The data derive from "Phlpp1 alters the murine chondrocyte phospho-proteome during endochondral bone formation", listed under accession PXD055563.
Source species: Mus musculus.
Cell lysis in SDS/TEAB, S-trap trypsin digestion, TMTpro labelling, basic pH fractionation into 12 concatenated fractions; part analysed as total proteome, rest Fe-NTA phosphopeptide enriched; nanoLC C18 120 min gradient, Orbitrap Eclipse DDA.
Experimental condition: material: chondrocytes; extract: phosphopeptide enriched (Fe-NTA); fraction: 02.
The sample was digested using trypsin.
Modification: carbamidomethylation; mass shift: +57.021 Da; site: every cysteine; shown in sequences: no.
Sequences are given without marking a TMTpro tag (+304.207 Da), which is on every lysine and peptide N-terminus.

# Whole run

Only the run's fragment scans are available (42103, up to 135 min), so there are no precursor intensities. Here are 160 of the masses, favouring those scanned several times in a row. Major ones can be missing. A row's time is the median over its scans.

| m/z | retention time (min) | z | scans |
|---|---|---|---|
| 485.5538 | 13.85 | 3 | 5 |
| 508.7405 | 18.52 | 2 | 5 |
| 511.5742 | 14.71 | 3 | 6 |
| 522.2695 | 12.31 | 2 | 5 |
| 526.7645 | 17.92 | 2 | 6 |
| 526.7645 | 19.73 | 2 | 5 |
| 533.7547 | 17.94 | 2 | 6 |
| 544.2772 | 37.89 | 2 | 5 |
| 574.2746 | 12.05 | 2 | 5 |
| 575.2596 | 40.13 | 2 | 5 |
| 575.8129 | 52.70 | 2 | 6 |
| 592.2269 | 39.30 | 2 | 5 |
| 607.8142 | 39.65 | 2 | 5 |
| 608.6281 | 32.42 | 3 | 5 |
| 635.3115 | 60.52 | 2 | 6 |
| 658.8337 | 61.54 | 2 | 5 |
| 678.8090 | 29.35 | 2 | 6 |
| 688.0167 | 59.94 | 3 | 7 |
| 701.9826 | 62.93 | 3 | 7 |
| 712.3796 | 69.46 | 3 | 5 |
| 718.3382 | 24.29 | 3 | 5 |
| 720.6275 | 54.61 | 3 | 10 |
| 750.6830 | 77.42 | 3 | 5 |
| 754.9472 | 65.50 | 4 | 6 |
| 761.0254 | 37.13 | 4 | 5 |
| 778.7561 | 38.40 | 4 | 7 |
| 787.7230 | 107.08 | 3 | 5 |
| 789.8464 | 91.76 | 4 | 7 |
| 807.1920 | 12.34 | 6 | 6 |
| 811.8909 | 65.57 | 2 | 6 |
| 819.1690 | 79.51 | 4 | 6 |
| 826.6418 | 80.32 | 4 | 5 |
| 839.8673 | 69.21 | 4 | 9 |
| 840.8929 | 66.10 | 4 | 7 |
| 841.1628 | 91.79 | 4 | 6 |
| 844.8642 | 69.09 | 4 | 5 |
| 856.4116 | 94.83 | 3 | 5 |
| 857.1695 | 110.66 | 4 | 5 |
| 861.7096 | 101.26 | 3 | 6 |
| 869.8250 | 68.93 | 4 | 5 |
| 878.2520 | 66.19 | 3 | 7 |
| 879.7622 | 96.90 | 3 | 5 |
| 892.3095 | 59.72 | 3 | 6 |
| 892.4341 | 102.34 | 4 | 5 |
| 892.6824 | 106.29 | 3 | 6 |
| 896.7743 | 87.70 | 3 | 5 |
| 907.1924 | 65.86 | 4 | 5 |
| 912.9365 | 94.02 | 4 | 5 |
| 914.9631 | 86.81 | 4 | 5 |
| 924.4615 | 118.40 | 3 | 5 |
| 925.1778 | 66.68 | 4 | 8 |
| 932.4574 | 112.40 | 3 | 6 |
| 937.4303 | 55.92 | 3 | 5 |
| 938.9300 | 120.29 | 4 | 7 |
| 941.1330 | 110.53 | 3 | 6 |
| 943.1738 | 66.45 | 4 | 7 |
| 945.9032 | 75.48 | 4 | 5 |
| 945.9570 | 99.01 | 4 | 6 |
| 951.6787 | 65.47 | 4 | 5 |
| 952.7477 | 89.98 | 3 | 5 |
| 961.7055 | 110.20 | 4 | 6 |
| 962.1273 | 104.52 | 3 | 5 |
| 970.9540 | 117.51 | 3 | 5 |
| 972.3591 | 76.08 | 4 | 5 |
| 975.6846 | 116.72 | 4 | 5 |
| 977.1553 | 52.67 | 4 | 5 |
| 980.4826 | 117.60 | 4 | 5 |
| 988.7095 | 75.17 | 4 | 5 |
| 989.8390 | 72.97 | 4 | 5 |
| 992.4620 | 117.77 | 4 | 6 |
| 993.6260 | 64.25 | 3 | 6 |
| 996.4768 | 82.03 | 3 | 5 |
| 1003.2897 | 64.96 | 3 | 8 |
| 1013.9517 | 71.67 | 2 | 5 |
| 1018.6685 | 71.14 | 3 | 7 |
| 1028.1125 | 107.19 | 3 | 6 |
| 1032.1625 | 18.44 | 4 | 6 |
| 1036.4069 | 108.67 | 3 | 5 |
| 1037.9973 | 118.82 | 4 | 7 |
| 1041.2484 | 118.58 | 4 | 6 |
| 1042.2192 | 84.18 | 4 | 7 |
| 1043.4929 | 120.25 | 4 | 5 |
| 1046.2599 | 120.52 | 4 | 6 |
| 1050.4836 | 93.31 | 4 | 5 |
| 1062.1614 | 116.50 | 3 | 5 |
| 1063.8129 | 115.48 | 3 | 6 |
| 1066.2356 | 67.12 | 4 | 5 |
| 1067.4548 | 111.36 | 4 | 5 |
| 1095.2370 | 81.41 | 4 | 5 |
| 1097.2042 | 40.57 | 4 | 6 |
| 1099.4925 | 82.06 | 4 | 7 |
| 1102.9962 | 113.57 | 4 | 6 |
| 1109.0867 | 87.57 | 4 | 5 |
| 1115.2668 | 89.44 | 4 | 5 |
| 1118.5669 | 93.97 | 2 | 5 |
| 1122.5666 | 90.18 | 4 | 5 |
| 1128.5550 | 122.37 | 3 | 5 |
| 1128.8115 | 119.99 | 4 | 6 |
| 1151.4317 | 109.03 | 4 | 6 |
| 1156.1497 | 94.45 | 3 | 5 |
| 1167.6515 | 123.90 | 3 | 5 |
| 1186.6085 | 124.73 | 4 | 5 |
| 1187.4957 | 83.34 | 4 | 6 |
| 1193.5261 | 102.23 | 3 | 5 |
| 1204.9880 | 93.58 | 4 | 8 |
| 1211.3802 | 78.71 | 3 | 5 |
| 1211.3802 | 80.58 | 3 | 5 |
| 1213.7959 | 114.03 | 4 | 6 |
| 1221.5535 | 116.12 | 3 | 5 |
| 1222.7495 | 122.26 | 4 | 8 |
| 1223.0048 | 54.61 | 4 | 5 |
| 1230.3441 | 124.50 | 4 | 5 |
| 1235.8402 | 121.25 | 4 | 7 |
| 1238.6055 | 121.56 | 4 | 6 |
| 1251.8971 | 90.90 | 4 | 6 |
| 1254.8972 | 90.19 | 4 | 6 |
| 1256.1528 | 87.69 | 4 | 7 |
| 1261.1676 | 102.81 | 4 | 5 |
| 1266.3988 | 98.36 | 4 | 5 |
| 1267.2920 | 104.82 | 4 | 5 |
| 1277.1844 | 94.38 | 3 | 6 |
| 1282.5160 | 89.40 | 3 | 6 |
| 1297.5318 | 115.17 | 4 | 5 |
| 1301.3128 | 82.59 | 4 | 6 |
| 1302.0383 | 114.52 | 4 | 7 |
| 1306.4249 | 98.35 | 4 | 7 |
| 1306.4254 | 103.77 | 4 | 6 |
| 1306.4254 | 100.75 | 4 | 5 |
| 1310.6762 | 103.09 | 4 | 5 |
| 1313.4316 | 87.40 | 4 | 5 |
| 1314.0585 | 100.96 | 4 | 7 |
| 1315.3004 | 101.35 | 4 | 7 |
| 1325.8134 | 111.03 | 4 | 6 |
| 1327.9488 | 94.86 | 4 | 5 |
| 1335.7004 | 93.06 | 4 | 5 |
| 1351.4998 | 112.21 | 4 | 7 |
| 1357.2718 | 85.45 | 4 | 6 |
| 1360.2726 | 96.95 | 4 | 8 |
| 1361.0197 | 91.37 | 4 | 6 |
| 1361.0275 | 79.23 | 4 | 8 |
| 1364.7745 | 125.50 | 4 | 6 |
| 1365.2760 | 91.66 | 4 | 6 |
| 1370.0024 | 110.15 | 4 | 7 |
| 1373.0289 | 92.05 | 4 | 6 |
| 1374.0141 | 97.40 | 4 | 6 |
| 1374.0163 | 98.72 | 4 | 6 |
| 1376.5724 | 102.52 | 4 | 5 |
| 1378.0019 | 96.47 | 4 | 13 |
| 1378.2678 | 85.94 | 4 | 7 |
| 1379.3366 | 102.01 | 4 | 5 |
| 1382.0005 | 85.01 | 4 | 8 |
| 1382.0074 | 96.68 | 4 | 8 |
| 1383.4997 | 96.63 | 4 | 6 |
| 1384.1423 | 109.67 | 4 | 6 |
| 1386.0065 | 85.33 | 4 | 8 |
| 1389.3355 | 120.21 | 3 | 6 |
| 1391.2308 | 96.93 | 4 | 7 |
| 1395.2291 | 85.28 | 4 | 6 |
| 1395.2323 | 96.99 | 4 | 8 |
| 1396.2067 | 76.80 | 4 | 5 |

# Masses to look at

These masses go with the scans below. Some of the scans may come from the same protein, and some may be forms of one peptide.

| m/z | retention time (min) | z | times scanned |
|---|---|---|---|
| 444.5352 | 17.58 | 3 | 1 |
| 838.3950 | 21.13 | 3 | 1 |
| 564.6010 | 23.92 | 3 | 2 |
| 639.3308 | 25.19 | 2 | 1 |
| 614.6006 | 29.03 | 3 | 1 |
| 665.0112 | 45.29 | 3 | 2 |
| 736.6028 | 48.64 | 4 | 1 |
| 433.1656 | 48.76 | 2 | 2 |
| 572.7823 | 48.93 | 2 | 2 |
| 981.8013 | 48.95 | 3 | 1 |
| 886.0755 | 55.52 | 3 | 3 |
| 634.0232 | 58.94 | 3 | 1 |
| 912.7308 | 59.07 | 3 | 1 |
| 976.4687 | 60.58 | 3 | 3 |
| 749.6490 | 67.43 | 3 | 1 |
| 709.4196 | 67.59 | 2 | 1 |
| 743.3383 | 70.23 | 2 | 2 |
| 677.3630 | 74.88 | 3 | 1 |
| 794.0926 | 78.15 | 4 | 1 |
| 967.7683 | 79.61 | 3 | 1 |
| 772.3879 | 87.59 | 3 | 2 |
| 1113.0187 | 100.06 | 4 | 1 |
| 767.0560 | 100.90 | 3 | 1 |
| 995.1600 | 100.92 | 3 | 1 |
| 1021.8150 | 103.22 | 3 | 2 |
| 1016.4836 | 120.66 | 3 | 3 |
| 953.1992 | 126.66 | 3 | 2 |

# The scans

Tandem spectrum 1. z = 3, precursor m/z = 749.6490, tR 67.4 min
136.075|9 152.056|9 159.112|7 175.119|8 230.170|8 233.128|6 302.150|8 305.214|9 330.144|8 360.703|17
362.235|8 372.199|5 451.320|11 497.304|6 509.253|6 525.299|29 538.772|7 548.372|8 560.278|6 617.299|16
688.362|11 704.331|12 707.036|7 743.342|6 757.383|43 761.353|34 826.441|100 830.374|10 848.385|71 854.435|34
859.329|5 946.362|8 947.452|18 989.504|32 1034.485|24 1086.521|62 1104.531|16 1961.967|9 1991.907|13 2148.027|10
Suggested sequence: GYYS(+79.97)PYSVSGSGSTAGS(+79.97)R
Assignment confidence: 60%
Other candidates: GYYS(+79.97)PYSVSGSGS(+79.97)TAGSR (confidence 25%); GYYS(+79.97)PYSVSGSGST(+79.97)AGSR (confidence 15%)
From: Plectin (Plec, Q9QXS1)
Identified fragments for the leading candidate: y1 175.119, y9 859.329, y10 946.362, b1 362.235, b2 525.299, b3 688.362, y4-H3PO4 372.199, y6-H3PO4 560.278, y7-H3PO4 617.299, y8-H3PO4 704.331, y9-H3PO4 761.353, y10-H3PO4 848.385, y11-H3PO4 947.452, y12-H3PO4 1034.485, b4-H3PO4 757.383, b5-H3PO4 854.435, b7-H3PO4 1104.531, a2 497.304, imm. Y 136.075, whole tag 305.214

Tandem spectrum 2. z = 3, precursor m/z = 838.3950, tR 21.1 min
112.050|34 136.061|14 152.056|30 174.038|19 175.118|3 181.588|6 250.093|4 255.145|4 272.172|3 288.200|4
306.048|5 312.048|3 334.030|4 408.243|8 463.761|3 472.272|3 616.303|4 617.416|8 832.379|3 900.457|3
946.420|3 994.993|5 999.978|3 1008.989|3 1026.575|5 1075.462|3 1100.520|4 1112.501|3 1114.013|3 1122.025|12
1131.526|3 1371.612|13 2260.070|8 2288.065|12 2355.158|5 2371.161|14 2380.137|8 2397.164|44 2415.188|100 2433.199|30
Suggested sequence: RRES(+79.97)QTPAQENSESEQPR
Assignment confidence: 90%
From: Transcription termination factor 1 (Ttf1, Q62187)
Identified fragments: y1 175.118, y2 272.172, y5 616.303, y7 832.379, y8 946.420, y9 1075.462, y12 1371.612, b2 617.416, y2-NH3 255.145, b4-H3PO4++ 408.243, b5-H3PO4++ 472.272, b13-H3PO4++ 900.457, b16-H2O++ 1112.501

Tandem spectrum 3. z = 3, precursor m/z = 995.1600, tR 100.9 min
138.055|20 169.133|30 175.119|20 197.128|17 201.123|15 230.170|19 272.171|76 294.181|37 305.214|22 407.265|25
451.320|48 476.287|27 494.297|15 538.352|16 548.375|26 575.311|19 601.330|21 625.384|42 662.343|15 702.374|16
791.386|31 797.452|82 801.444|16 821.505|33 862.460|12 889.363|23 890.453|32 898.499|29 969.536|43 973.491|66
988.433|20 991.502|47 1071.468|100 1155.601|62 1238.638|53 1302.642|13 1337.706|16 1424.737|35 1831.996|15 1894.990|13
Suggested sequence: SNS(+79.97)SEVTPPVLSVM(+15.99)GEATPVSIEPR
Assignment confidence: 55%
Other candidates: SNSS(+79.97)EVTPPVLSVM(+15.99)GEATPVSIEPR (confidence 25%); S(+79.97)NSSEVTPPVLSVM(+15.99)GEATPVSIEPR (confidence 20%)
From: Mitotic deacetylase associated SANT domain protein (Mideas, E9Q2I4)
Identified fragments for the leading candidate: y1 175.119, y2 272.171, y5 601.330, y7 797.452, y8 898.499, y9 969.536, y11 1155.601, y12 1302.642, y18 1894.990, b5 889.363, b6 988.433, y12-CH4SO 1238.638, y13-CH4SO 1337.706, y14-CH4SO 1424.737, b3-H3PO4 575.311, b4-H3PO4 662.343, b5-H3PO4 791.386, b6-H3PO4 890.453, b7-H3PO4 991.502, b7-H2O 1071.468, internal PV-CO 169.133, internal PV 197.128, internal VT 201.123, internal PPV 294.181, internal PPVL 407.265, internal PPVLS 494.297, whole tag 305.214

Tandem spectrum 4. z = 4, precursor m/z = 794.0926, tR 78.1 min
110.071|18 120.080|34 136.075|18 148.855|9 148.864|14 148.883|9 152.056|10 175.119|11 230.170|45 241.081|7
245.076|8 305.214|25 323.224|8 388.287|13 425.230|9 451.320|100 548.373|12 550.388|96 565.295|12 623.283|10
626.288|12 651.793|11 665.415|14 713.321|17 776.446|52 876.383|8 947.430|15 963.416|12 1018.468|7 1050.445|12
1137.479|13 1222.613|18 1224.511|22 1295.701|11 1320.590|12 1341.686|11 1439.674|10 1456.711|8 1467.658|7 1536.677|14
Suggested sequence: RGS(+79.97)FDATGSGFSM(+15.99)TFSSSSYSSSGYGR
Assignment confidence: 99%
From: Plectin (Plec, Q9QXS1)
Identified fragments: y1 175.119, y6 626.288, y7 713.321, y8 876.383, y9 963.416, y10 1050.445, y11 1137.479, y12 1224.511, b5 947.430, b6 1018.468, b10 1320.590, b11 1467.658, b5-H3PO4++ 425.230, b9-H2O++ 623.283, b10-H3PO4 1222.613, b10-H2O++ 651.793, b12-H3PO4 1456.711, b12-H2O 1536.677, imm. F 120.080, imm. Y 136.075, whole tag 305.214

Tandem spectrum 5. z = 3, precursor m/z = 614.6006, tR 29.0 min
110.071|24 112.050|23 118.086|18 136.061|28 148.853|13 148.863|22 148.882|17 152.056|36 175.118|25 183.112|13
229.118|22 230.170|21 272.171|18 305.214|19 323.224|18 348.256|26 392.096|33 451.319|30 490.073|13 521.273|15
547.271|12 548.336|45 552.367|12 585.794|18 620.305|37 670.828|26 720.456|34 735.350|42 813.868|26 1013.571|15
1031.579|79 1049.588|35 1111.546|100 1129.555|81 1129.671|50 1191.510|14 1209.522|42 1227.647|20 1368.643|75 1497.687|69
Suggested sequence: HADREQES(+79.97)EEEV
Assignment confidence: 99%
From: Transmembrane protein 45A (Tmem45a, Q60774)
Identified fragments: y1 118.086, b6++ 521.273, b7++ 585.794, y2-H2O 229.118, b8-H3PO4++ 620.305, b9-H3PO4 1368.643, b10-H3PO4 1497.687, b11-H3PO4++ 813.868, imm. H 110.071, whole tag 305.214

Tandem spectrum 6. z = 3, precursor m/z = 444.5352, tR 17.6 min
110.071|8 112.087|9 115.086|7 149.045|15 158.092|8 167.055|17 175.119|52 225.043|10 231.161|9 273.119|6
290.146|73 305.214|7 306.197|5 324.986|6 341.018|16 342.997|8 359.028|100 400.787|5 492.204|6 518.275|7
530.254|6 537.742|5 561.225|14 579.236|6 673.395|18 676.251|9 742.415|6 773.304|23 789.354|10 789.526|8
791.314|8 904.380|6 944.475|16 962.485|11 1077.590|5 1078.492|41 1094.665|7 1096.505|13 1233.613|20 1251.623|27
Suggested sequence: RPDS(+79.97)SDDR
Assignment confidence: 95%
From: Zinc finger RNA-binding protein (Zfr, O88532)
Identified fragments: y1 175.119, y2 290.146, y4 492.204, b1++ 231.161, b3 673.395, y1-NH3 158.092, y2-NH3 273.119, y5-H3PO4 561.225, y6-H3PO4 676.251, y7-H3PO4 773.304, b4-H3PO4 742.415, b6-H3PO4 944.475, b7-H3PO4++ 530.254, imm. R-NH3 112.087, whole tag 305.214

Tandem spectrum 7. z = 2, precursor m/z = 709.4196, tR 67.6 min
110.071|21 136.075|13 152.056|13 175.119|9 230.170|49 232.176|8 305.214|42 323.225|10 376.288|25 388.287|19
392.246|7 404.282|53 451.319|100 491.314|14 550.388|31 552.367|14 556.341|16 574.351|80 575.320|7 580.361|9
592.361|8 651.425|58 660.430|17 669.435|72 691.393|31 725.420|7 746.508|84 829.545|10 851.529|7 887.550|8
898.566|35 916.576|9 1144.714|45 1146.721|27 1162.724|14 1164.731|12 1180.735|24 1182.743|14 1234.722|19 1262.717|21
Suggested sequence: VST(+79.97)PVVK
Assignment confidence: 98%
From: WW domain-containing adapter protein with coiled-coil (Wac, Q924H7)
Identified fragments: y1 451.319, y2 550.388, y4 746.508, b1 404.282, b2 491.314, y5-H3PO4 829.545, y6-H3PO4 916.576, b3-H3PO4 574.351, a1 376.288, prec-H3PO4++ 660.430, whole tag 305.214

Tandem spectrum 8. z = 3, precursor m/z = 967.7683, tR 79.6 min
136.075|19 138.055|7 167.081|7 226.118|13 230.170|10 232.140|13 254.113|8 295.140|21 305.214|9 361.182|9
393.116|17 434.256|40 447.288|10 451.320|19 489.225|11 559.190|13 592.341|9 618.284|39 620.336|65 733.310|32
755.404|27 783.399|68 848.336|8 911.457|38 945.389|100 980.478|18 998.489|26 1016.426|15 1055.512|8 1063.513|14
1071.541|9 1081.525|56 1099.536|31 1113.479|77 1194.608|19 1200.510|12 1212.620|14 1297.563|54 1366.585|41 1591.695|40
Suggested sequence: EWYQSTIPQS(+79.97)PSPAPDDQEEGR
Assignment confidence: 99%
From: Isoform 9 of 3',5'-cyclic-AMP phosphodiesterase 4D (Pde4d, Q01063-2) (or a close relative)
Identified fragments: y2 232.140, y3 361.182, y5 618.284, y6 733.310, y7 848.336, y8 945.389, y9 1016.426, y10 1113.479, y11 1200.510, y12 1297.563, b1 434.256, b2 620.336, b3 783.399, b4 911.457, b5 998.489, b6 1099.536, b7 1212.620, y13-H3PO4 1366.585, y15-H3PO4 1591.695, b5-H2O 980.478, b6-H2O 1081.525, b7-H2O 1194.608, a2 592.341, a3 755.404, a6 1071.541, internal PQ 226.118, internal PQS(+79.97) 393.116, imm. Y 136.075, whole tag 305.214

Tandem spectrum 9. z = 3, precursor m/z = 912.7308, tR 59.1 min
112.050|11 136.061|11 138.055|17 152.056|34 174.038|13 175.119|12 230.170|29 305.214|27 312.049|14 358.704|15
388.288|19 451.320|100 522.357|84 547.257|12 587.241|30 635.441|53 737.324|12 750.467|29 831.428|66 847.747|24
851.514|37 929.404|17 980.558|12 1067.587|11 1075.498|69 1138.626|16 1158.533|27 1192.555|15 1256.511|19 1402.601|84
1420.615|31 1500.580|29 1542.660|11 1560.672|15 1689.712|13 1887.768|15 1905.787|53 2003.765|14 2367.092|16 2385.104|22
Suggested sequence: GRES(+79.97)DEDT(+79.97)EDASETDLAK
Assignment confidence: 98%
From: Sin3 histone deacetylase corepressor complex component SDS3 (Suds3, Q8BR65)
Identified fragments: y1 451.320, y2 522.357, y3 635.441, y4 750.467, y5 851.514, y6 980.558, y7 1067.587, y8 1138.626, b5 929.404, b7++ 587.241, y14-NH3 1905.787, b4-H3PO4++ 358.704, b5-H3PO4 831.428, b7-H3PO4 1075.498, b8-H3PO4 1256.511, b10-H3PO4 1500.580, b15-H3PO4 2003.765, whole tag 305.214

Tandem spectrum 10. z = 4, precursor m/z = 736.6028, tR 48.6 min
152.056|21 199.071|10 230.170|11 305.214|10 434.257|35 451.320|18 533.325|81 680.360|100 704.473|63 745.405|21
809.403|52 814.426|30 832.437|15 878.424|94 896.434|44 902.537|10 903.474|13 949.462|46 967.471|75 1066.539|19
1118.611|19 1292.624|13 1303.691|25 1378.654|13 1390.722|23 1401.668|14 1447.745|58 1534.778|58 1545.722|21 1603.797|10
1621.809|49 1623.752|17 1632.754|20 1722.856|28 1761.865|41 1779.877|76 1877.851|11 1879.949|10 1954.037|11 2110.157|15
Suggested sequence: EVM(+15.99)ESAVGTSSGSGQSEES(+79.97)PRK
Assignment confidence: 95%
From: F-box only protein 28 (Fbxo28, Q8BIG4)
Identified fragments: y1 451.320, y3 704.473, y9 1401.668, y11 1545.722, y12 1632.754, y15 1877.851, b1 434.257, b2 533.325, b3 680.360, b4 809.403, b5 896.434, b6 967.471, b7 1066.539, y5-H3PO4 902.537, y7-H3PO4 1118.611, y9-H3PO4 1303.691, y10-H3PO4 1390.722, y11-H3PO4 1447.745, y12-H3PO4 1534.778, y13-H3PO4 1621.809, y14-H3PO4 1722.856, y15-H3PO4 1779.877, b4-CH4SO 745.405, b5-CH4SO 832.437, b5-H2O 878.424, b6-CH4SO 903.474, b6-H2O 949.462, whole tag 305.214

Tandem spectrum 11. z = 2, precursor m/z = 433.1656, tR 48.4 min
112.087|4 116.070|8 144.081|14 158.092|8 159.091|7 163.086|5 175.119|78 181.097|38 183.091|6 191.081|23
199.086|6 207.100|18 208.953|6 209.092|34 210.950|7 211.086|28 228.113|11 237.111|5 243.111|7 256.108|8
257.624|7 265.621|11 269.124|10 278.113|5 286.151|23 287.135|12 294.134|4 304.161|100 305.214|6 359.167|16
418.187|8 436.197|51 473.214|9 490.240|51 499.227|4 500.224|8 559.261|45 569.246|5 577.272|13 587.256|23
Suggested sequence: unknown

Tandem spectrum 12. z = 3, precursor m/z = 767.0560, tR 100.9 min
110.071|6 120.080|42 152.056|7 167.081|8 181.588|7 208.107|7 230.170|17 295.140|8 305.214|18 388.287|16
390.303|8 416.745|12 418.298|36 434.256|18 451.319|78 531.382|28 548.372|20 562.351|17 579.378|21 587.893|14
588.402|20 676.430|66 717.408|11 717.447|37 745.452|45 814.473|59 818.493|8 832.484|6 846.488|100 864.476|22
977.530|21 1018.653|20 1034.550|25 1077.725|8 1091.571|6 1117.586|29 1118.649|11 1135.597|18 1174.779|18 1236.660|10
Suggested sequence: ILGEEMGTFSSS(+79.97)PQK
Assignment confidence: 95%
Other candidates: ILGEEMGTFSS(+79.97)SPQK (confidence 5%)
From: Serine/threonine-protein kinase TAO2 (Taok2, Q6ZQ29)
Identified fragments for the leading candidate: y1 451.319, y2 579.378, y3 676.430, b1 418.298, b2 531.382, b3 588.402, b4 717.447, b5 846.488, b6 977.530, b7 1034.550, b8 1135.597, y2-NH3 562.351, y4-H3PO4 745.452, y5-H3PO4 832.484, y5-H3PO4++ 416.745, b8-H2O 1117.586, a1 390.303, a5 818.493, imm. F 120.080, whole tag 305.214

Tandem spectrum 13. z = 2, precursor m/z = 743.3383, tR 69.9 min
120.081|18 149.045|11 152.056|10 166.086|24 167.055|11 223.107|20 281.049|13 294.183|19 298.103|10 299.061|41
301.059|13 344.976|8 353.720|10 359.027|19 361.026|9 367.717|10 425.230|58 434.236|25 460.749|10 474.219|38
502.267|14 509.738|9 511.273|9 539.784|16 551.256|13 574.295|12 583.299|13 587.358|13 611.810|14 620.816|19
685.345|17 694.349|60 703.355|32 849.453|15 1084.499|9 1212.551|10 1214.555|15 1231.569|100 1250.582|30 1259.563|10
Suggested sequence: RGS(+79.97)FDATGSGF
Assignment confidence: 70%
From: Plectin (Plec, Q9QXS1), if the peptide is right
Identified fragments: y1 166.086, y2 223.107, b5++ 474.219, b6++ 509.738, b3-H3PO4 587.358, b5-H3PO4 849.453, b5-H3PO4++ 425.230, b6-H3PO4++ 460.749, b7-H3PO4++ 511.273, b7-H2O++ 551.256, b8-H3PO4++ 539.784, b9-H3PO4++ 583.299, b10-H3PO4++ 611.810, prec-H3PO4++ 694.349, imm. F 120.081

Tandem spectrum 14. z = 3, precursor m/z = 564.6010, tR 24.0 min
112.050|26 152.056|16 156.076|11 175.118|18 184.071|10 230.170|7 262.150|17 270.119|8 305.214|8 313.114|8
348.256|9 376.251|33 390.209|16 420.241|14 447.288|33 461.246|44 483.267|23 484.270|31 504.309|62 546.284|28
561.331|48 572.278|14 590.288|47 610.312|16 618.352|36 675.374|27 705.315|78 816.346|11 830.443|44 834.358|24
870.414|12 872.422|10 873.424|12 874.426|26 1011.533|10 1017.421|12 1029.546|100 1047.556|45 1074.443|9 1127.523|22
Suggested sequence: AAGGGGGS(-18.01)GEDEAQSR
Assignment confidence: 85%
From: Golgi phosphoprotein 3 (Golph3, Q9CRA5)
Identified fragments: y1 175.118, y2 262.150, y3 390.209, y4 461.246, y5 590.288, y6 705.315, y7 834.358, y10 1017.421, y11 1074.443, b1 376.251, b2 447.288, b3 504.309, b4 561.331, b5 618.352, b6 675.374, y5-H2O 572.278, y7-H2O 816.346, a1 348.256, internal GGS(-18.01) 184.071, internal GS(-18.01)GE 313.114, whole tag 305.214

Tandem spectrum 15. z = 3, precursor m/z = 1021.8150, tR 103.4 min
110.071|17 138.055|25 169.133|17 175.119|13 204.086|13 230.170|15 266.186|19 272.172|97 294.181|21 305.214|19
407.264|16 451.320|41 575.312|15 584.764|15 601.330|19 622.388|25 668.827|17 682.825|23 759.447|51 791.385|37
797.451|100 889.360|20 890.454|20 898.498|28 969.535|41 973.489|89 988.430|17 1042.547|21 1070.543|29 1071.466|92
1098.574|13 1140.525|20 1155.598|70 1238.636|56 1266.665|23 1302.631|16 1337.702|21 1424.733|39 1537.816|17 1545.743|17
Suggested sequence: SNS(+79.97)SEVT(+79.97)PPVLSVM(+15.99)GEATPVSIEPR
Assignment confidence: 45%
Other candidates: S(+79.97)NSSEVT(+79.97)PPVLSVM(+15.99)GEATPVSIEPR (confidence 30%); SNSS(+79.97)EVT(+79.97)PPVLSVM(+15.99)GEATPVSIEPR (confidence 20%)
From: Mitotic deacetylase associated SANT domain protein (Mideas, E9Q2I4)
Identified fragments for the leading candidate: y1 175.119, y2 272.172, y5 601.330, y7 797.451, y8 898.498, y9 969.535, y10 1098.574, y11 1155.598, y12 1302.631, b5 889.360, b6 988.430, y12-CH4SO 1238.636, y13-CH4SO 1337.702, y14-CH4SO 1424.733, y15-CH4SO 1537.816, b3-H3PO4 575.312, b5-H3PO4 791.385, b6-H3PO4 890.454, b7-H3PO4 1071.466, internal PPV 294.181, internal PPVL 407.264, whole tag 305.214

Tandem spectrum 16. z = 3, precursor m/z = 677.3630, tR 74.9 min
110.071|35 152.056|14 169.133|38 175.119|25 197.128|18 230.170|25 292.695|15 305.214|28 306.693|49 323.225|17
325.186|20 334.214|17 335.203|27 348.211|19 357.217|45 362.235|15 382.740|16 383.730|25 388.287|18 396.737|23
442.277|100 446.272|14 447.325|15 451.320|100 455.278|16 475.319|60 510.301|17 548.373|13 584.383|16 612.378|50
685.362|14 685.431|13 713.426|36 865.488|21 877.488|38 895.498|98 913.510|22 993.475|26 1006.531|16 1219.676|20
Suggested sequence: GLHTPVQPLSSS(+79.97)PGLR
Assignment confidence: 75%
Other candidates: GLHTPVQPLSS(+79.97)SPGLR (confidence 10%); GLHTPVQPLS(+79.97)SSPGLR (confidence 10%)
From: Trinucleotide repeat-containing gene 6B protein (Tnrc6b, Q8BKI2)
Identified fragments for the leading candidate: y1 175.119, y4 442.277, y9 993.475, b1 362.235, b2 475.319, b3 612.378, b3++ 306.693, b4 713.426, b4++ 357.217, b6++ 455.278, y7-H3PO4 685.362, y9-H3PO4 895.498, y12-H3PO4 1219.676, b4-H2O++ 348.211, b5-H2O++ 396.737, b6-H2O++ 446.272, b7-H2O++ 510.301, a2 447.325, a3 584.383, a4 685.431, internal PV-CO 169.133, internal PV 197.128, internal PVQ 325.186, imm. H 110.071, whole tag 305.214

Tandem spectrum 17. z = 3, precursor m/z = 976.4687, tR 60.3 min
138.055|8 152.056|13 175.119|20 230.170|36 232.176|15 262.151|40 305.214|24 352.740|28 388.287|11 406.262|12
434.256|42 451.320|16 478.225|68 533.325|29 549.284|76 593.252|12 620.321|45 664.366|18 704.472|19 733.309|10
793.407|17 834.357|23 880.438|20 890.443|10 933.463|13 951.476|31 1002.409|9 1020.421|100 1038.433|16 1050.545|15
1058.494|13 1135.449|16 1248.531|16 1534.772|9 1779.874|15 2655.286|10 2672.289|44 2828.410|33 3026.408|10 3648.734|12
Against scan 10, the neutral mass is about 16.00 Da lighter. The peaks in common include that scan's b1, b2, y1 and y3. Moved by the same mass: scan 10's b3 to 664.366, b4 to 793.407, b5 to 880.438, b6 to 951.476, b7 to 1050.545.
Suggested sequence: EVMESAVGTSSGSGQSEES(+79.97)PRK
Assignment confidence: 75%
Other candidates: EVMESAVGTSSGSGQS(+79.97)EESPRK (confidence 5%)
From: F-box only protein 28 (Fbxo28, Q8BIG4), if the peptide is right
Identified fragments for the leading candidate: y1 451.320, y3 704.472, y3++ 352.740, b1 434.256, b2 533.325, b3 664.366, b4 793.407, b5 880.438, b6 951.476, b7 1050.545, y12-H3PO4 1534.772, y15-H3PO4 1779.874, y15-H3PO4++ 890.443, b6-H2O 933.463, a1 406.262, whole tag 305.214

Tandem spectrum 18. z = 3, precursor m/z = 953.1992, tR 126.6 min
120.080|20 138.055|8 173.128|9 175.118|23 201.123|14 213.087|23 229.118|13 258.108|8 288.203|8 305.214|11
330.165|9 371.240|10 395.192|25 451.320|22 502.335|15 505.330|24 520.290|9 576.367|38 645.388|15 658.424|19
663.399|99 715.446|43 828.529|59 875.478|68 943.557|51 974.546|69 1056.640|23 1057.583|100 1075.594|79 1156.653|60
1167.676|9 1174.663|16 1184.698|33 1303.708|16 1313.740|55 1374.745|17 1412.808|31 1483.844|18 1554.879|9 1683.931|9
Suggested sequence: TVASPDVTVEAAVEQIDIGGVTLLR
Assignment confidence: 99%
From: Bifunctional purine biosynthesis protein ATIC (Atic, Q9CWJ9)
Identified fragments: y1 175.118, y2 288.203, y4 502.335, y6 658.424, y7 715.446, y8 828.529, y9 943.557, y10 1056.640, y11 1184.698, y12 1313.740, y13 1412.808, y14 1483.844, y15 1554.879, y16 1683.931, b2 505.330, b3 576.367, b4 663.399, b6 875.478, b7 974.546, b8 1075.594, b9 1174.663, b10 1303.708, b11 1374.745, y11-NH3 1167.676, b4-H2O 645.388, b8-H2O 1057.583, b9-H2O 1156.653, internal VT-CO 173.128, internal VT 201.123, internal PD 213.087, internal VE 229.118, internal EQ 258.108, internal TVE 330.165, whole tag 305.214

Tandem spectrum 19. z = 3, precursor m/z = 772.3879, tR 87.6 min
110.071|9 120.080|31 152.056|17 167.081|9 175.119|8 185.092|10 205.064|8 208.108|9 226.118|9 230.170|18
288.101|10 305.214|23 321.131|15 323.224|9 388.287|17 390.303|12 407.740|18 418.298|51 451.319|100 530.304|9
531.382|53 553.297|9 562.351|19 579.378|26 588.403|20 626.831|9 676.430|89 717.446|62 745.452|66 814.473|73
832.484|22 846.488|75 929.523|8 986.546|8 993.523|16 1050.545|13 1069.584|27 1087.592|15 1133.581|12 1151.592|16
Compared with scan 12, the neutral mass is about 16.00 Da heavier. Recurring here: scan 12's b1, b2, b3, b4, b5, y1, y2 and y3. Shifted by that mass: that scan's b6 to 993.523, b7 to 1050.545, b8 to 1151.592.
Suggested sequence: ILGEEM(+15.99)GTFSSS(+79.97)PQK
Assignment confidence: 90%
Other candidates: ILGEEM(+15.99)GTFSS(+79.97)SPQK (confidence 5%)
From: Serine/threonine-protein kinase TAO2 (Taok2, Q6ZQ29)
Identified fragments for the leading candidate: y1 451.319, y2 579.378, y3 676.430, b1 418.298, b2 531.382, b3 588.403, b4 717.446, b5 846.488, b6 993.523, b7 1050.545, b8 1151.592, y2-NH3 562.351, y4-H3PO4 745.452, y5-H3PO4 832.484, b6-CH4SO 929.523, b7-CH4SO 986.546, b8-CH4SO 1087.592, b8-H2O 1133.581, a1 390.303, internal M(+15.99)G 205.064, internal PQ 226.118, imm. F 120.080, whole tag 305.214

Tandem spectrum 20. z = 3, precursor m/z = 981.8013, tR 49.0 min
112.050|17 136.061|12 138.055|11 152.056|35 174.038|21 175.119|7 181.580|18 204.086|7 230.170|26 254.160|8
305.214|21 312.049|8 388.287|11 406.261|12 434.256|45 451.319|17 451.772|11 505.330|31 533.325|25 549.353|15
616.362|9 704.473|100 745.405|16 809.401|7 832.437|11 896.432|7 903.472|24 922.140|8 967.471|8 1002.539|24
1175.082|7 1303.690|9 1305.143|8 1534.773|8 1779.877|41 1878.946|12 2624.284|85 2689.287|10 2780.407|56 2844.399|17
The same neutral mass as scan 10, in a different charge state and at about the same time. Shared peaks include that scan's b1, b2, b4, b5, b6, y1 and y3.
Suggested sequence: EVM(+15.99)ESAVGTSSGSGQSEES(+79.97)PRK
Assignment confidence: 98%
From: F-box only protein 28 (Fbxo28, Q8BIG4)
Identified fragments: y1 451.319, y3 704.473, b1 434.256, b2 533.325, b4 809.401, b5 896.432, b6 967.471, y5-H3PO4++ 451.772, y9-H3PO4 1303.690, y12-H3PO4 1534.773, y15-H3PO4 1779.877, y16-H3PO4 1878.946, b3-CH4SO 616.362, b4-CH4SO 745.405, b5-CH4SO 832.437, b6-CH4SO 903.472, b7-CH4SO 1002.539, a1 406.261, a2 505.330, internal PR 254.160, whole tag 305.214

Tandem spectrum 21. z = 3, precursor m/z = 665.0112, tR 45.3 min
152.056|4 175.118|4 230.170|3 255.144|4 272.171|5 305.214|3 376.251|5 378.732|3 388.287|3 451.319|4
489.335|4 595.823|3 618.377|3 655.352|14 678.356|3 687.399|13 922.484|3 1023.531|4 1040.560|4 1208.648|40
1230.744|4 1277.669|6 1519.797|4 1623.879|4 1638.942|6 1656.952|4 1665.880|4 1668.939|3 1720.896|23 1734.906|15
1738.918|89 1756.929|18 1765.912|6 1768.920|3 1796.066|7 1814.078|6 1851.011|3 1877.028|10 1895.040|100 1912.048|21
Suggested sequence: ALES(+79.97)PATQRPQASPR
Assignment confidence: 99%
From: Retrotransposon Gag-like protein 3 (Rtl3, Q6P1Y1)
Identified fragments: y1 175.118, y2 272.171, y6 655.352, y9 1040.560, y11 1208.648, b1 376.251, b2 489.335, b3 618.377, y2-NH3 255.144, y8-NH3 922.484, y9-NH3 1023.531, y11-H2O++ 595.823, y12-H3PO4 1277.669, y14-H3PO4 1519.797, b4-H3PO4 687.399, b13-H3PO4 1623.879, whole tag 305.214

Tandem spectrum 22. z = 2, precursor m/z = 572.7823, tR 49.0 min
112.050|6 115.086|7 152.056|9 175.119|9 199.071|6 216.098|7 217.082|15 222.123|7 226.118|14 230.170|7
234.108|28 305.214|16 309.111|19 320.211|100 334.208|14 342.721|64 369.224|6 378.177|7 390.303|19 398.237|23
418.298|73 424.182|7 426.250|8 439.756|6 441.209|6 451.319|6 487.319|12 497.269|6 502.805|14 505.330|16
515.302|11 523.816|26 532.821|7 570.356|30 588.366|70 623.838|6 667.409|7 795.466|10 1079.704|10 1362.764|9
Suggested sequence: IST(+79.97)PQTN
Assignment confidence: 98%
From: WW domain-containing adapter protein with coiled-coil (Wac, Q924H7)
Identified fragments: y2 234.108, b1 418.298, b2 505.330, y2-H2O 216.098, y2-NH3 217.082, y4-H2O 441.209, b2-H2O 487.319, b3-H3PO4 588.366, a1 390.303, whole tag 305.214

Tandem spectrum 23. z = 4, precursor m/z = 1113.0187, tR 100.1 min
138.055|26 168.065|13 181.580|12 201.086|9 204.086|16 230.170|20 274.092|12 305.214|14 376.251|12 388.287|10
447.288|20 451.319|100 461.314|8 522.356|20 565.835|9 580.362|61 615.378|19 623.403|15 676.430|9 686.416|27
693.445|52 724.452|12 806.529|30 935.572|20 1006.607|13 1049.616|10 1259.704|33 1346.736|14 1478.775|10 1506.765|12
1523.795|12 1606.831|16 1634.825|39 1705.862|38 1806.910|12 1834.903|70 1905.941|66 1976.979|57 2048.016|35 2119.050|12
Suggested sequence: RPQFSPIESCQAEAAAAS(+79.97)NGTGDEEDDGPAAELLEK
Assignment confidence: 70%
Other candidates: RPQFSPIESCQAEAAAASNGT(+79.97)GDEEDDGPAAELLEK (confidence 30%)
From: HEAT repeat-containing protein 3 (Heatr3, Q8BQM4)
Identified fragments for the leading candidate: y1 451.319, y2 580.362, y3 693.445, y4 806.529, y5 935.572, y6 1006.607, b1 461.314, b7++ 565.835, b8 1259.704, b9 1346.736, b10 1506.765, b11 1634.825, b12 1705.862, b13 1834.903, b14 1905.941, b15 1976.979, b16 2048.016, b17 2119.050, a10 1478.775, a11 1606.831, a13 1806.910, internal AE 201.086, whole tag 305.214

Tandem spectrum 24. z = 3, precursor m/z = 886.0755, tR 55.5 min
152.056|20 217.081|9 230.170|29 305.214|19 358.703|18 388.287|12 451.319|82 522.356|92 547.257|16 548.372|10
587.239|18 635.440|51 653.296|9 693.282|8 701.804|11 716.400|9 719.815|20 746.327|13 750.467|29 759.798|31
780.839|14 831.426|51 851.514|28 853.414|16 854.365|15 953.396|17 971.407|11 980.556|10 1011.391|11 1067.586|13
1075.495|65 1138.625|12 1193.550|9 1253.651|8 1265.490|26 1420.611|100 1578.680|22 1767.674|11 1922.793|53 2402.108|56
Relative to scan 9, the neutral mass is about 79.97 Da lighter. The peaks in common include that scan's y1, y2, y3, y4, y5, y6, y7 and y8.
Suggested sequence: GRES(+79.97)DEDTEDASETDLAK
Assignment confidence: 99%
From: Sin3 histone deacetylase corepressor complex component SDS3 (Suds3, Q8BR65)
Identified fragments: y1 451.319, y2 522.356, y3 635.440, y4 750.467, y5 851.514, y6 980.556, y7 1067.586, y8 1138.625, y9 1253.651, b7++ 587.239, b10++ 759.798, b15++ 1011.391, b4-H3PO4 716.400, b4-H3PO4++ 358.703, b5-H3PO4 831.426, b7-H3PO4 1075.495, b9-H3PO4++ 653.296, b9-H2O++ 693.282, b10-H3PO4 1420.611, b11-H3PO4++ 746.327, b12-H3PO4 1578.680, b13-H3PO4++ 854.365, prec-H3PO4+++ 853.414, internal DT 217.081, whole tag 305.214

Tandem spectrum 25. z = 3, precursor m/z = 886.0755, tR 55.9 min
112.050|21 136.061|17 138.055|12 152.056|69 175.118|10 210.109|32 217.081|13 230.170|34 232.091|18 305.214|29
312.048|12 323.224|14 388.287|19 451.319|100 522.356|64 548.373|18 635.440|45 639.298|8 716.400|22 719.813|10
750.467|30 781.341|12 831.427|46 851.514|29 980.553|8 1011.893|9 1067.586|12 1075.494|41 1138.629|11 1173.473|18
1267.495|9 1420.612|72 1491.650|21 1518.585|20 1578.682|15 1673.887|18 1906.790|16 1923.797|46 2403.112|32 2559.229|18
Same precursor as scan 24 and at about the same time. Shared peaks include that scan's y1, y2, y3, y4, y5, y6, y7 and y8.
Suggested sequence: GRES(+79.97)DEDTEDASETDLAK
Assignment confidence: 99%
From: Sin3 histone deacetylase corepressor complex component SDS3 (Suds3, Q8BR65)
Identified fragments: y1 451.319, y2 522.356, y3 635.440, y4 750.467, y5 851.514, y6 980.553, y7 1067.586, y8 1138.629, b7 1173.473, b10 1518.585, b4-H3PO4 716.400, b5-H3PO4 831.427, b7-H3PO4 1075.494, b10-H3PO4 1420.612, b11-H3PO4 1491.650, b12-H3PO4 1578.682, b15-H3PO4 1923.797, internal DT 217.081, whole tag 305.214

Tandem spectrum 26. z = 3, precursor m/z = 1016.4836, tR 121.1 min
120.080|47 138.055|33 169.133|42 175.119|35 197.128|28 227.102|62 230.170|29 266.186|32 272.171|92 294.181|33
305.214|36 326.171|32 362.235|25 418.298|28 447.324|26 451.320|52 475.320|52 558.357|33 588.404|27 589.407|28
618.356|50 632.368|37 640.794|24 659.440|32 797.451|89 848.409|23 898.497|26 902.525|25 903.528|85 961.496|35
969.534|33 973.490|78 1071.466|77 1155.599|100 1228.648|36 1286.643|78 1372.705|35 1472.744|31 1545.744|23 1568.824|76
Suggested sequence: SNSS(+79.97)EVT(+79.97)PPVLSVMGEATPVSIEPR
Assignment confidence: 35%
Other candidates: SNS(+79.97)SEVT(+79.97)PPVLSVMGEATPVSIEPR (confidence 20%); SNS(+79.97)S(+79.97)EVTPPVLSVMGEATPVSIEPR (confidence 15%); S(+79.97)NSS(+79.97)EVTPPVLSVMGEATPVSIEPR (confidence 5%)
From: Mitotic deacetylase associated SANT domain protein (Mideas, E9Q2I4), if the peptide is right
Identified fragments for the leading candidate: y1 175.119, y2 272.171, y7 797.451, y8 898.497, y9 969.534, y11 1155.599, y12 1286.643, y14 1472.744, b7-H3PO4 1071.466, internal PPV 294.181, whole tag 305.214

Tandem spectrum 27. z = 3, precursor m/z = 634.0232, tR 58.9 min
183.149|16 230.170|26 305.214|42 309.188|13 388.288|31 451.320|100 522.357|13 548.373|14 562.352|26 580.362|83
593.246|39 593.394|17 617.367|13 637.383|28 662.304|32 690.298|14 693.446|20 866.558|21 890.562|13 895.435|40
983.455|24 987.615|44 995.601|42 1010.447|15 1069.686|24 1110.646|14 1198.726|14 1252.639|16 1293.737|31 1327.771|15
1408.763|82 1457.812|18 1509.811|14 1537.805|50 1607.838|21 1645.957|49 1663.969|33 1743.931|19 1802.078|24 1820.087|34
Suggested sequence: SRS(+79.97)PTPPSIAAK
Assignment confidence: 90%
Other candidates: S(+79.97)RSPTPPSIAAK (confidence 5%)
From: Titin (Ttn, A2ASS6)
Identified fragments for the leading candidate: y1 451.320, y2 522.357, y3 593.394, y6 890.562, y7 987.615, b3-H3PO4 617.367, b3-H3PO4++ 309.188, b5-H2O 895.435, whole tag 305.214

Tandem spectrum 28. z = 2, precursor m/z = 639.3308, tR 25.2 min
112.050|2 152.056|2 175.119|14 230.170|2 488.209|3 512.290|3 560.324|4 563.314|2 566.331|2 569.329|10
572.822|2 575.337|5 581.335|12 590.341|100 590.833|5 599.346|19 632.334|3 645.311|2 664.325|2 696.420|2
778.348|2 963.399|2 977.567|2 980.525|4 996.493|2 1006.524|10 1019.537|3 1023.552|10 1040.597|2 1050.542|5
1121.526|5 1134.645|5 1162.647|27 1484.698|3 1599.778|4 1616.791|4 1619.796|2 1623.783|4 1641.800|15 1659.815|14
Suggested sequence: SRS(+79.97)TSSLR
Assignment confidence: 55%
Other candidates: S(+79.97)RSTSSLR (confidence 30%)
From: Isoform 9 of 3',5'-cyclic-AMP phosphodiesterase 4D (Pde4d, Q01063-2), if the peptide is right
Identified fragments for the leading candidate: y1 175.119, y5 563.314, y6-H3PO4 632.334, prec-H3PO4++ 590.341

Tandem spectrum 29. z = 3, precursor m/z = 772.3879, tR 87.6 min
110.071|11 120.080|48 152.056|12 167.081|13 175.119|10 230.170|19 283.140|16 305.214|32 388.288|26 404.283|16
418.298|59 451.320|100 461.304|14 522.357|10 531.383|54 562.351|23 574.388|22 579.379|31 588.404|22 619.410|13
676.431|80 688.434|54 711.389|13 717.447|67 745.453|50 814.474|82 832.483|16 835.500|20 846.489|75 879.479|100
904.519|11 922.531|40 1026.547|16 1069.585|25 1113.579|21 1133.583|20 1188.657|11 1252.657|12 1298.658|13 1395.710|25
The same precursor as scan 19 and at about the same time. Shared peaks include that scan's b1, b2, b3, b4, b5, y1, y2 and y3.
Suggested sequence: ILGEEM(+15.99)GTFSSS(+79.97)PQK
Assignment confidence: 95%
From: Serine/threonine-protein kinase TAO2 (Taok2, Q6ZQ29)
Identified fragments: y1 451.320, y2 579.379, y3 676.431, b1 418.298, b2 531.383, b3 588.404, b4 717.447, b5 846.489, b9 1298.658, y2-NH3 562.351, y4-H3PO4 745.453, y5-H3PO4 832.483, b8-H2O 1133.583, imm. F 120.080, whole tag 305.214

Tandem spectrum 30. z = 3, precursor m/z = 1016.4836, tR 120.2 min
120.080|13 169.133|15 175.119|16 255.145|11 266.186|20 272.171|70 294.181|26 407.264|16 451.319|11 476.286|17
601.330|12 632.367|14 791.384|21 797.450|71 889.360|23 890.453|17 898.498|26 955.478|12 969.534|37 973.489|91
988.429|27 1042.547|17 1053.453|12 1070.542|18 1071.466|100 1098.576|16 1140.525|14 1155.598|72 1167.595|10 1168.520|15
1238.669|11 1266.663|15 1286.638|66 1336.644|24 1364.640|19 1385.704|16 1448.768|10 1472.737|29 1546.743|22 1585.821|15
Suggested sequence: S(+79.97)NSSEVT(+79.97)PPVLSVMGEATPVSIEPR
Assignment confidence: 45%
Other candidates: SNS(+79.97)SEVT(+79.97)PPVLSVMGEATPVSIEPR (confidence 30%); SNSS(+79.97)EVT(+79.97)PPVLSVMGEATPVSIEPR (confidence 25%)
From: Mitotic deacetylase associated SANT domain protein (Mideas, E9Q2I4)
Identified fragments for the leading candidate: y1 175.119, y2 272.171, y5 601.330, y7 797.450, y8 898.498, y9 969.534, y10 1098.576, y11 1155.598, y12 1286.638, y13 1385.704, y14 1472.737, y15 1585.821, b5 889.360, b6 988.429, y2-NH3 255.145, b5-H3PO4 791.384, b6-H3PO4 890.453, b7-H3PO4 1071.466, b8-H3PO4 1168.520, b10-H3PO4 1364.640, internal PPV 294.181, internal PPVL 407.264

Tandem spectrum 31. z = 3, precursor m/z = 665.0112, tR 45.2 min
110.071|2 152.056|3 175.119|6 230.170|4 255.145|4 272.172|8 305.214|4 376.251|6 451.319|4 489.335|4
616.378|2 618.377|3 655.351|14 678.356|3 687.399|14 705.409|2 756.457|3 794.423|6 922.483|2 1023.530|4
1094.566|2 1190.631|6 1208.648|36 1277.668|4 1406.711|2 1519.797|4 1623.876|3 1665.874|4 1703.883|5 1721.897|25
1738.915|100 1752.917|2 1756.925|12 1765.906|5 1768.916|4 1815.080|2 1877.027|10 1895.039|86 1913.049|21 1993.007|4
Same precursor as scan 21 and at about the same time. The peaks in common include that scan's b1, b2, b3, y1, y2, y6 and y11.
Suggested sequence: ALES(+79.97)PATQRPQASPR
Assignment confidence: 99%
From: Retrotransposon Gag-like protein 3 (Rtl3, Q6P1Y1)
Identified fragments: y1 175.119, y2 272.172, y6 655.351, y11 1208.648, b1 376.251, b2 489.335, b3 618.377, y2-NH3 255.145, y7-NH3 794.423, y8-NH3 922.483, y9-NH3 1023.530, y10-NH3 1094.566, y11-H2O 1190.631, y12-H3PO4 1277.668, y13-H3PO4 1406.711, y14-H3PO4 1519.797, b4-H3PO4 687.399, b13-H3PO4 1623.876, prec 1993.007, whole tag 305.214

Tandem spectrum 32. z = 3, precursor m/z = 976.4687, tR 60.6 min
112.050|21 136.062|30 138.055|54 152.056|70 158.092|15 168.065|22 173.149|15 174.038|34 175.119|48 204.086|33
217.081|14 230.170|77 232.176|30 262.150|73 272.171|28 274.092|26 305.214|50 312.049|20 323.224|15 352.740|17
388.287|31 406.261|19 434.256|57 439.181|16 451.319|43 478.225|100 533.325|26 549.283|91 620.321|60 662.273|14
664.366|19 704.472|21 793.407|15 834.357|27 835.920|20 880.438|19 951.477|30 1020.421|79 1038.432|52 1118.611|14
Compared with scan 20, the neutral mass is about 16.00 Da lighter. The peaks in common include scan 20's b1, b2, y1 and y3. Shifted by that mass: that scan's b4 to 793.407, b5 to 880.438, b6 to 951.477.
Suggested sequence: EVMESAVGTSSGSGQSEES(+79.97)PRK
Assignment confidence: 85%
From: F-box only protein 28 (Fbxo28, Q8BIG4)
Identified fragments: y1 451.319, y3 704.472, y3++ 352.740, b1 434.256, b2 533.325, b3 664.366, b4 793.407, b5 880.438, b6 951.477, y7-H3PO4 1118.611, a1 406.261, whole tag 305.214

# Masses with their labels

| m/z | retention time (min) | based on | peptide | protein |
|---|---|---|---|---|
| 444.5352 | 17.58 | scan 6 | RPDS(+79.97)SDDR | Zfr |
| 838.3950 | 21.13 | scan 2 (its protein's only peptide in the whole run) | RRES(+79.97)QTPAQENSESEQPR | Ttf1 (rests on one peptide) |
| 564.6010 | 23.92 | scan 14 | AAGGGGGS(-18.01)GEDEAQSR | Golph3 |
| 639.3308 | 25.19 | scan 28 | SRS(+79.97)TSSLR (uncertain) | Pde4d, if the peptide is right |
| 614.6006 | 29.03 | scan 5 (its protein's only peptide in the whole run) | HADREQES(+79.97)EEEV | Tmem45a (rests on one peptide) |
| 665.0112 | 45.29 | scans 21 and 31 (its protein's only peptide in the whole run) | ALES(+79.97)PATQRPQASPR | Rtl3 (rests on one peptide) |
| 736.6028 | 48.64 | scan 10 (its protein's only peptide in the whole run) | EVM(+15.99)ESAVGTSSGSGQSEES(+79.97)PRK | Fbxo28 (rests on one peptide) |
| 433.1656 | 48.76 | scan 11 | not assigned | - |
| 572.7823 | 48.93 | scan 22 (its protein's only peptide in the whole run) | IST(+79.97)PQTN | Wac (rests on one peptide) |
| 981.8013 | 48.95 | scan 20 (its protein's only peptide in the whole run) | EVM(+15.99)ESAVGTSSGSGQSEES(+79.97)PRK | Fbxo28 (rests on one peptide) |
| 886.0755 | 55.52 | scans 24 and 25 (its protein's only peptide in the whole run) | GRES(+79.97)DEDTEDASETDLAK | Suds3 (rests on one peptide) |
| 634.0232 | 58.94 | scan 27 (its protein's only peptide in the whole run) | SRS(+79.97)PTPPSIAAK (site uncertain) | Ttn (rests on one peptide) |
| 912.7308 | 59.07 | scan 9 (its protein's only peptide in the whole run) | GRES(+79.97)DEDT(+79.97)EDASETDLAK | Suds3 (rests on one peptide) |
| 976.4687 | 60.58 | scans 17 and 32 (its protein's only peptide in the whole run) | EVMESAVGTSSGSGQSEES(+79.97)PRK | Fbxo28 (rests on one peptide) |
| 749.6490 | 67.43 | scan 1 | GYYS(+79.97)PYSVSGSGSTAGS(+79.97)R (site uncertain) | Plec |
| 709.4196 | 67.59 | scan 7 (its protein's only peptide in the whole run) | VST(+79.97)PVVK | Wac (rests on one peptide) |
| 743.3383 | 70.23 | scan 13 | RGS(+79.97)FDATGSGF (uncertain) | Plec, if the peptide is right |
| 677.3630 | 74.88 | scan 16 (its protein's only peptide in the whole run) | GLHTPVQPLSSS(+79.97)PGLR (site uncertain) | Tnrc6b (rests on one peptide) |
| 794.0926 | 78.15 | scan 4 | RGS(+79.97)FDATGSGFSM(+15.99)TFSSSSYSSSGYGR | Plec |
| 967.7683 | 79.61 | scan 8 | EWYQSTIPQS(+79.97)PSPAPDDQEEGR | Pde4d (or a close relative) |
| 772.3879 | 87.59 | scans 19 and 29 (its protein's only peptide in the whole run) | ILGEEM(+15.99)GTFSSS(+79.97)PQK | Taok2 (rests on one peptide) |
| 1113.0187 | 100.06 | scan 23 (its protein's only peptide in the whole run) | RPQFSPIESCQAEAAAAS(+79.97)NGTGDEEDDGPAAELLEK (site uncertain) | Heatr3 (rests on one peptide) |
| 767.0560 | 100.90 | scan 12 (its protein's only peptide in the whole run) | ILGEEMGTFSSS(+79.97)PQK (site uncertain) | Taok2 (rests on one peptide) |
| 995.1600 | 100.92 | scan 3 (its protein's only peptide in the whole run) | SNS(+79.97)SEVTPPVLSVM(+15.99)GEATPVSIEPR (site uncertain) | Mideas (rests on one peptide) |
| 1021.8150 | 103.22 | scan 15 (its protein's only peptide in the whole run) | SNS(+79.97)SEVT(+79.97)PPVLSVM(+15.99)GEATPVSIEPR (site uncertain) | Mideas (rests on one peptide) |
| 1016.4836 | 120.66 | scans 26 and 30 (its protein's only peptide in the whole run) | S(+79.97)NSSEVT(+79.97)PPVLSVMGEATPVSIEPR (site uncertain) | Mideas (rests on one peptide) |
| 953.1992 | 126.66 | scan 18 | TVASPDVTVEAAVEQIDIGGVTLLR | Atic |

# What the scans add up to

- Scans 1 and 4: 2 peptides of Plectin (Plec, Q9QXS1). These scans cover residues 4617-4634 and 4647-4673 of its 4691 residues. Scan 13 may belong here too.
- Scans 7 and 22: 2 peptides of WW domain-containing adapter protein with coiled-coil (Wac, Q924H7). These scans cover residues 455-461 and 480-486 of its 646 residues.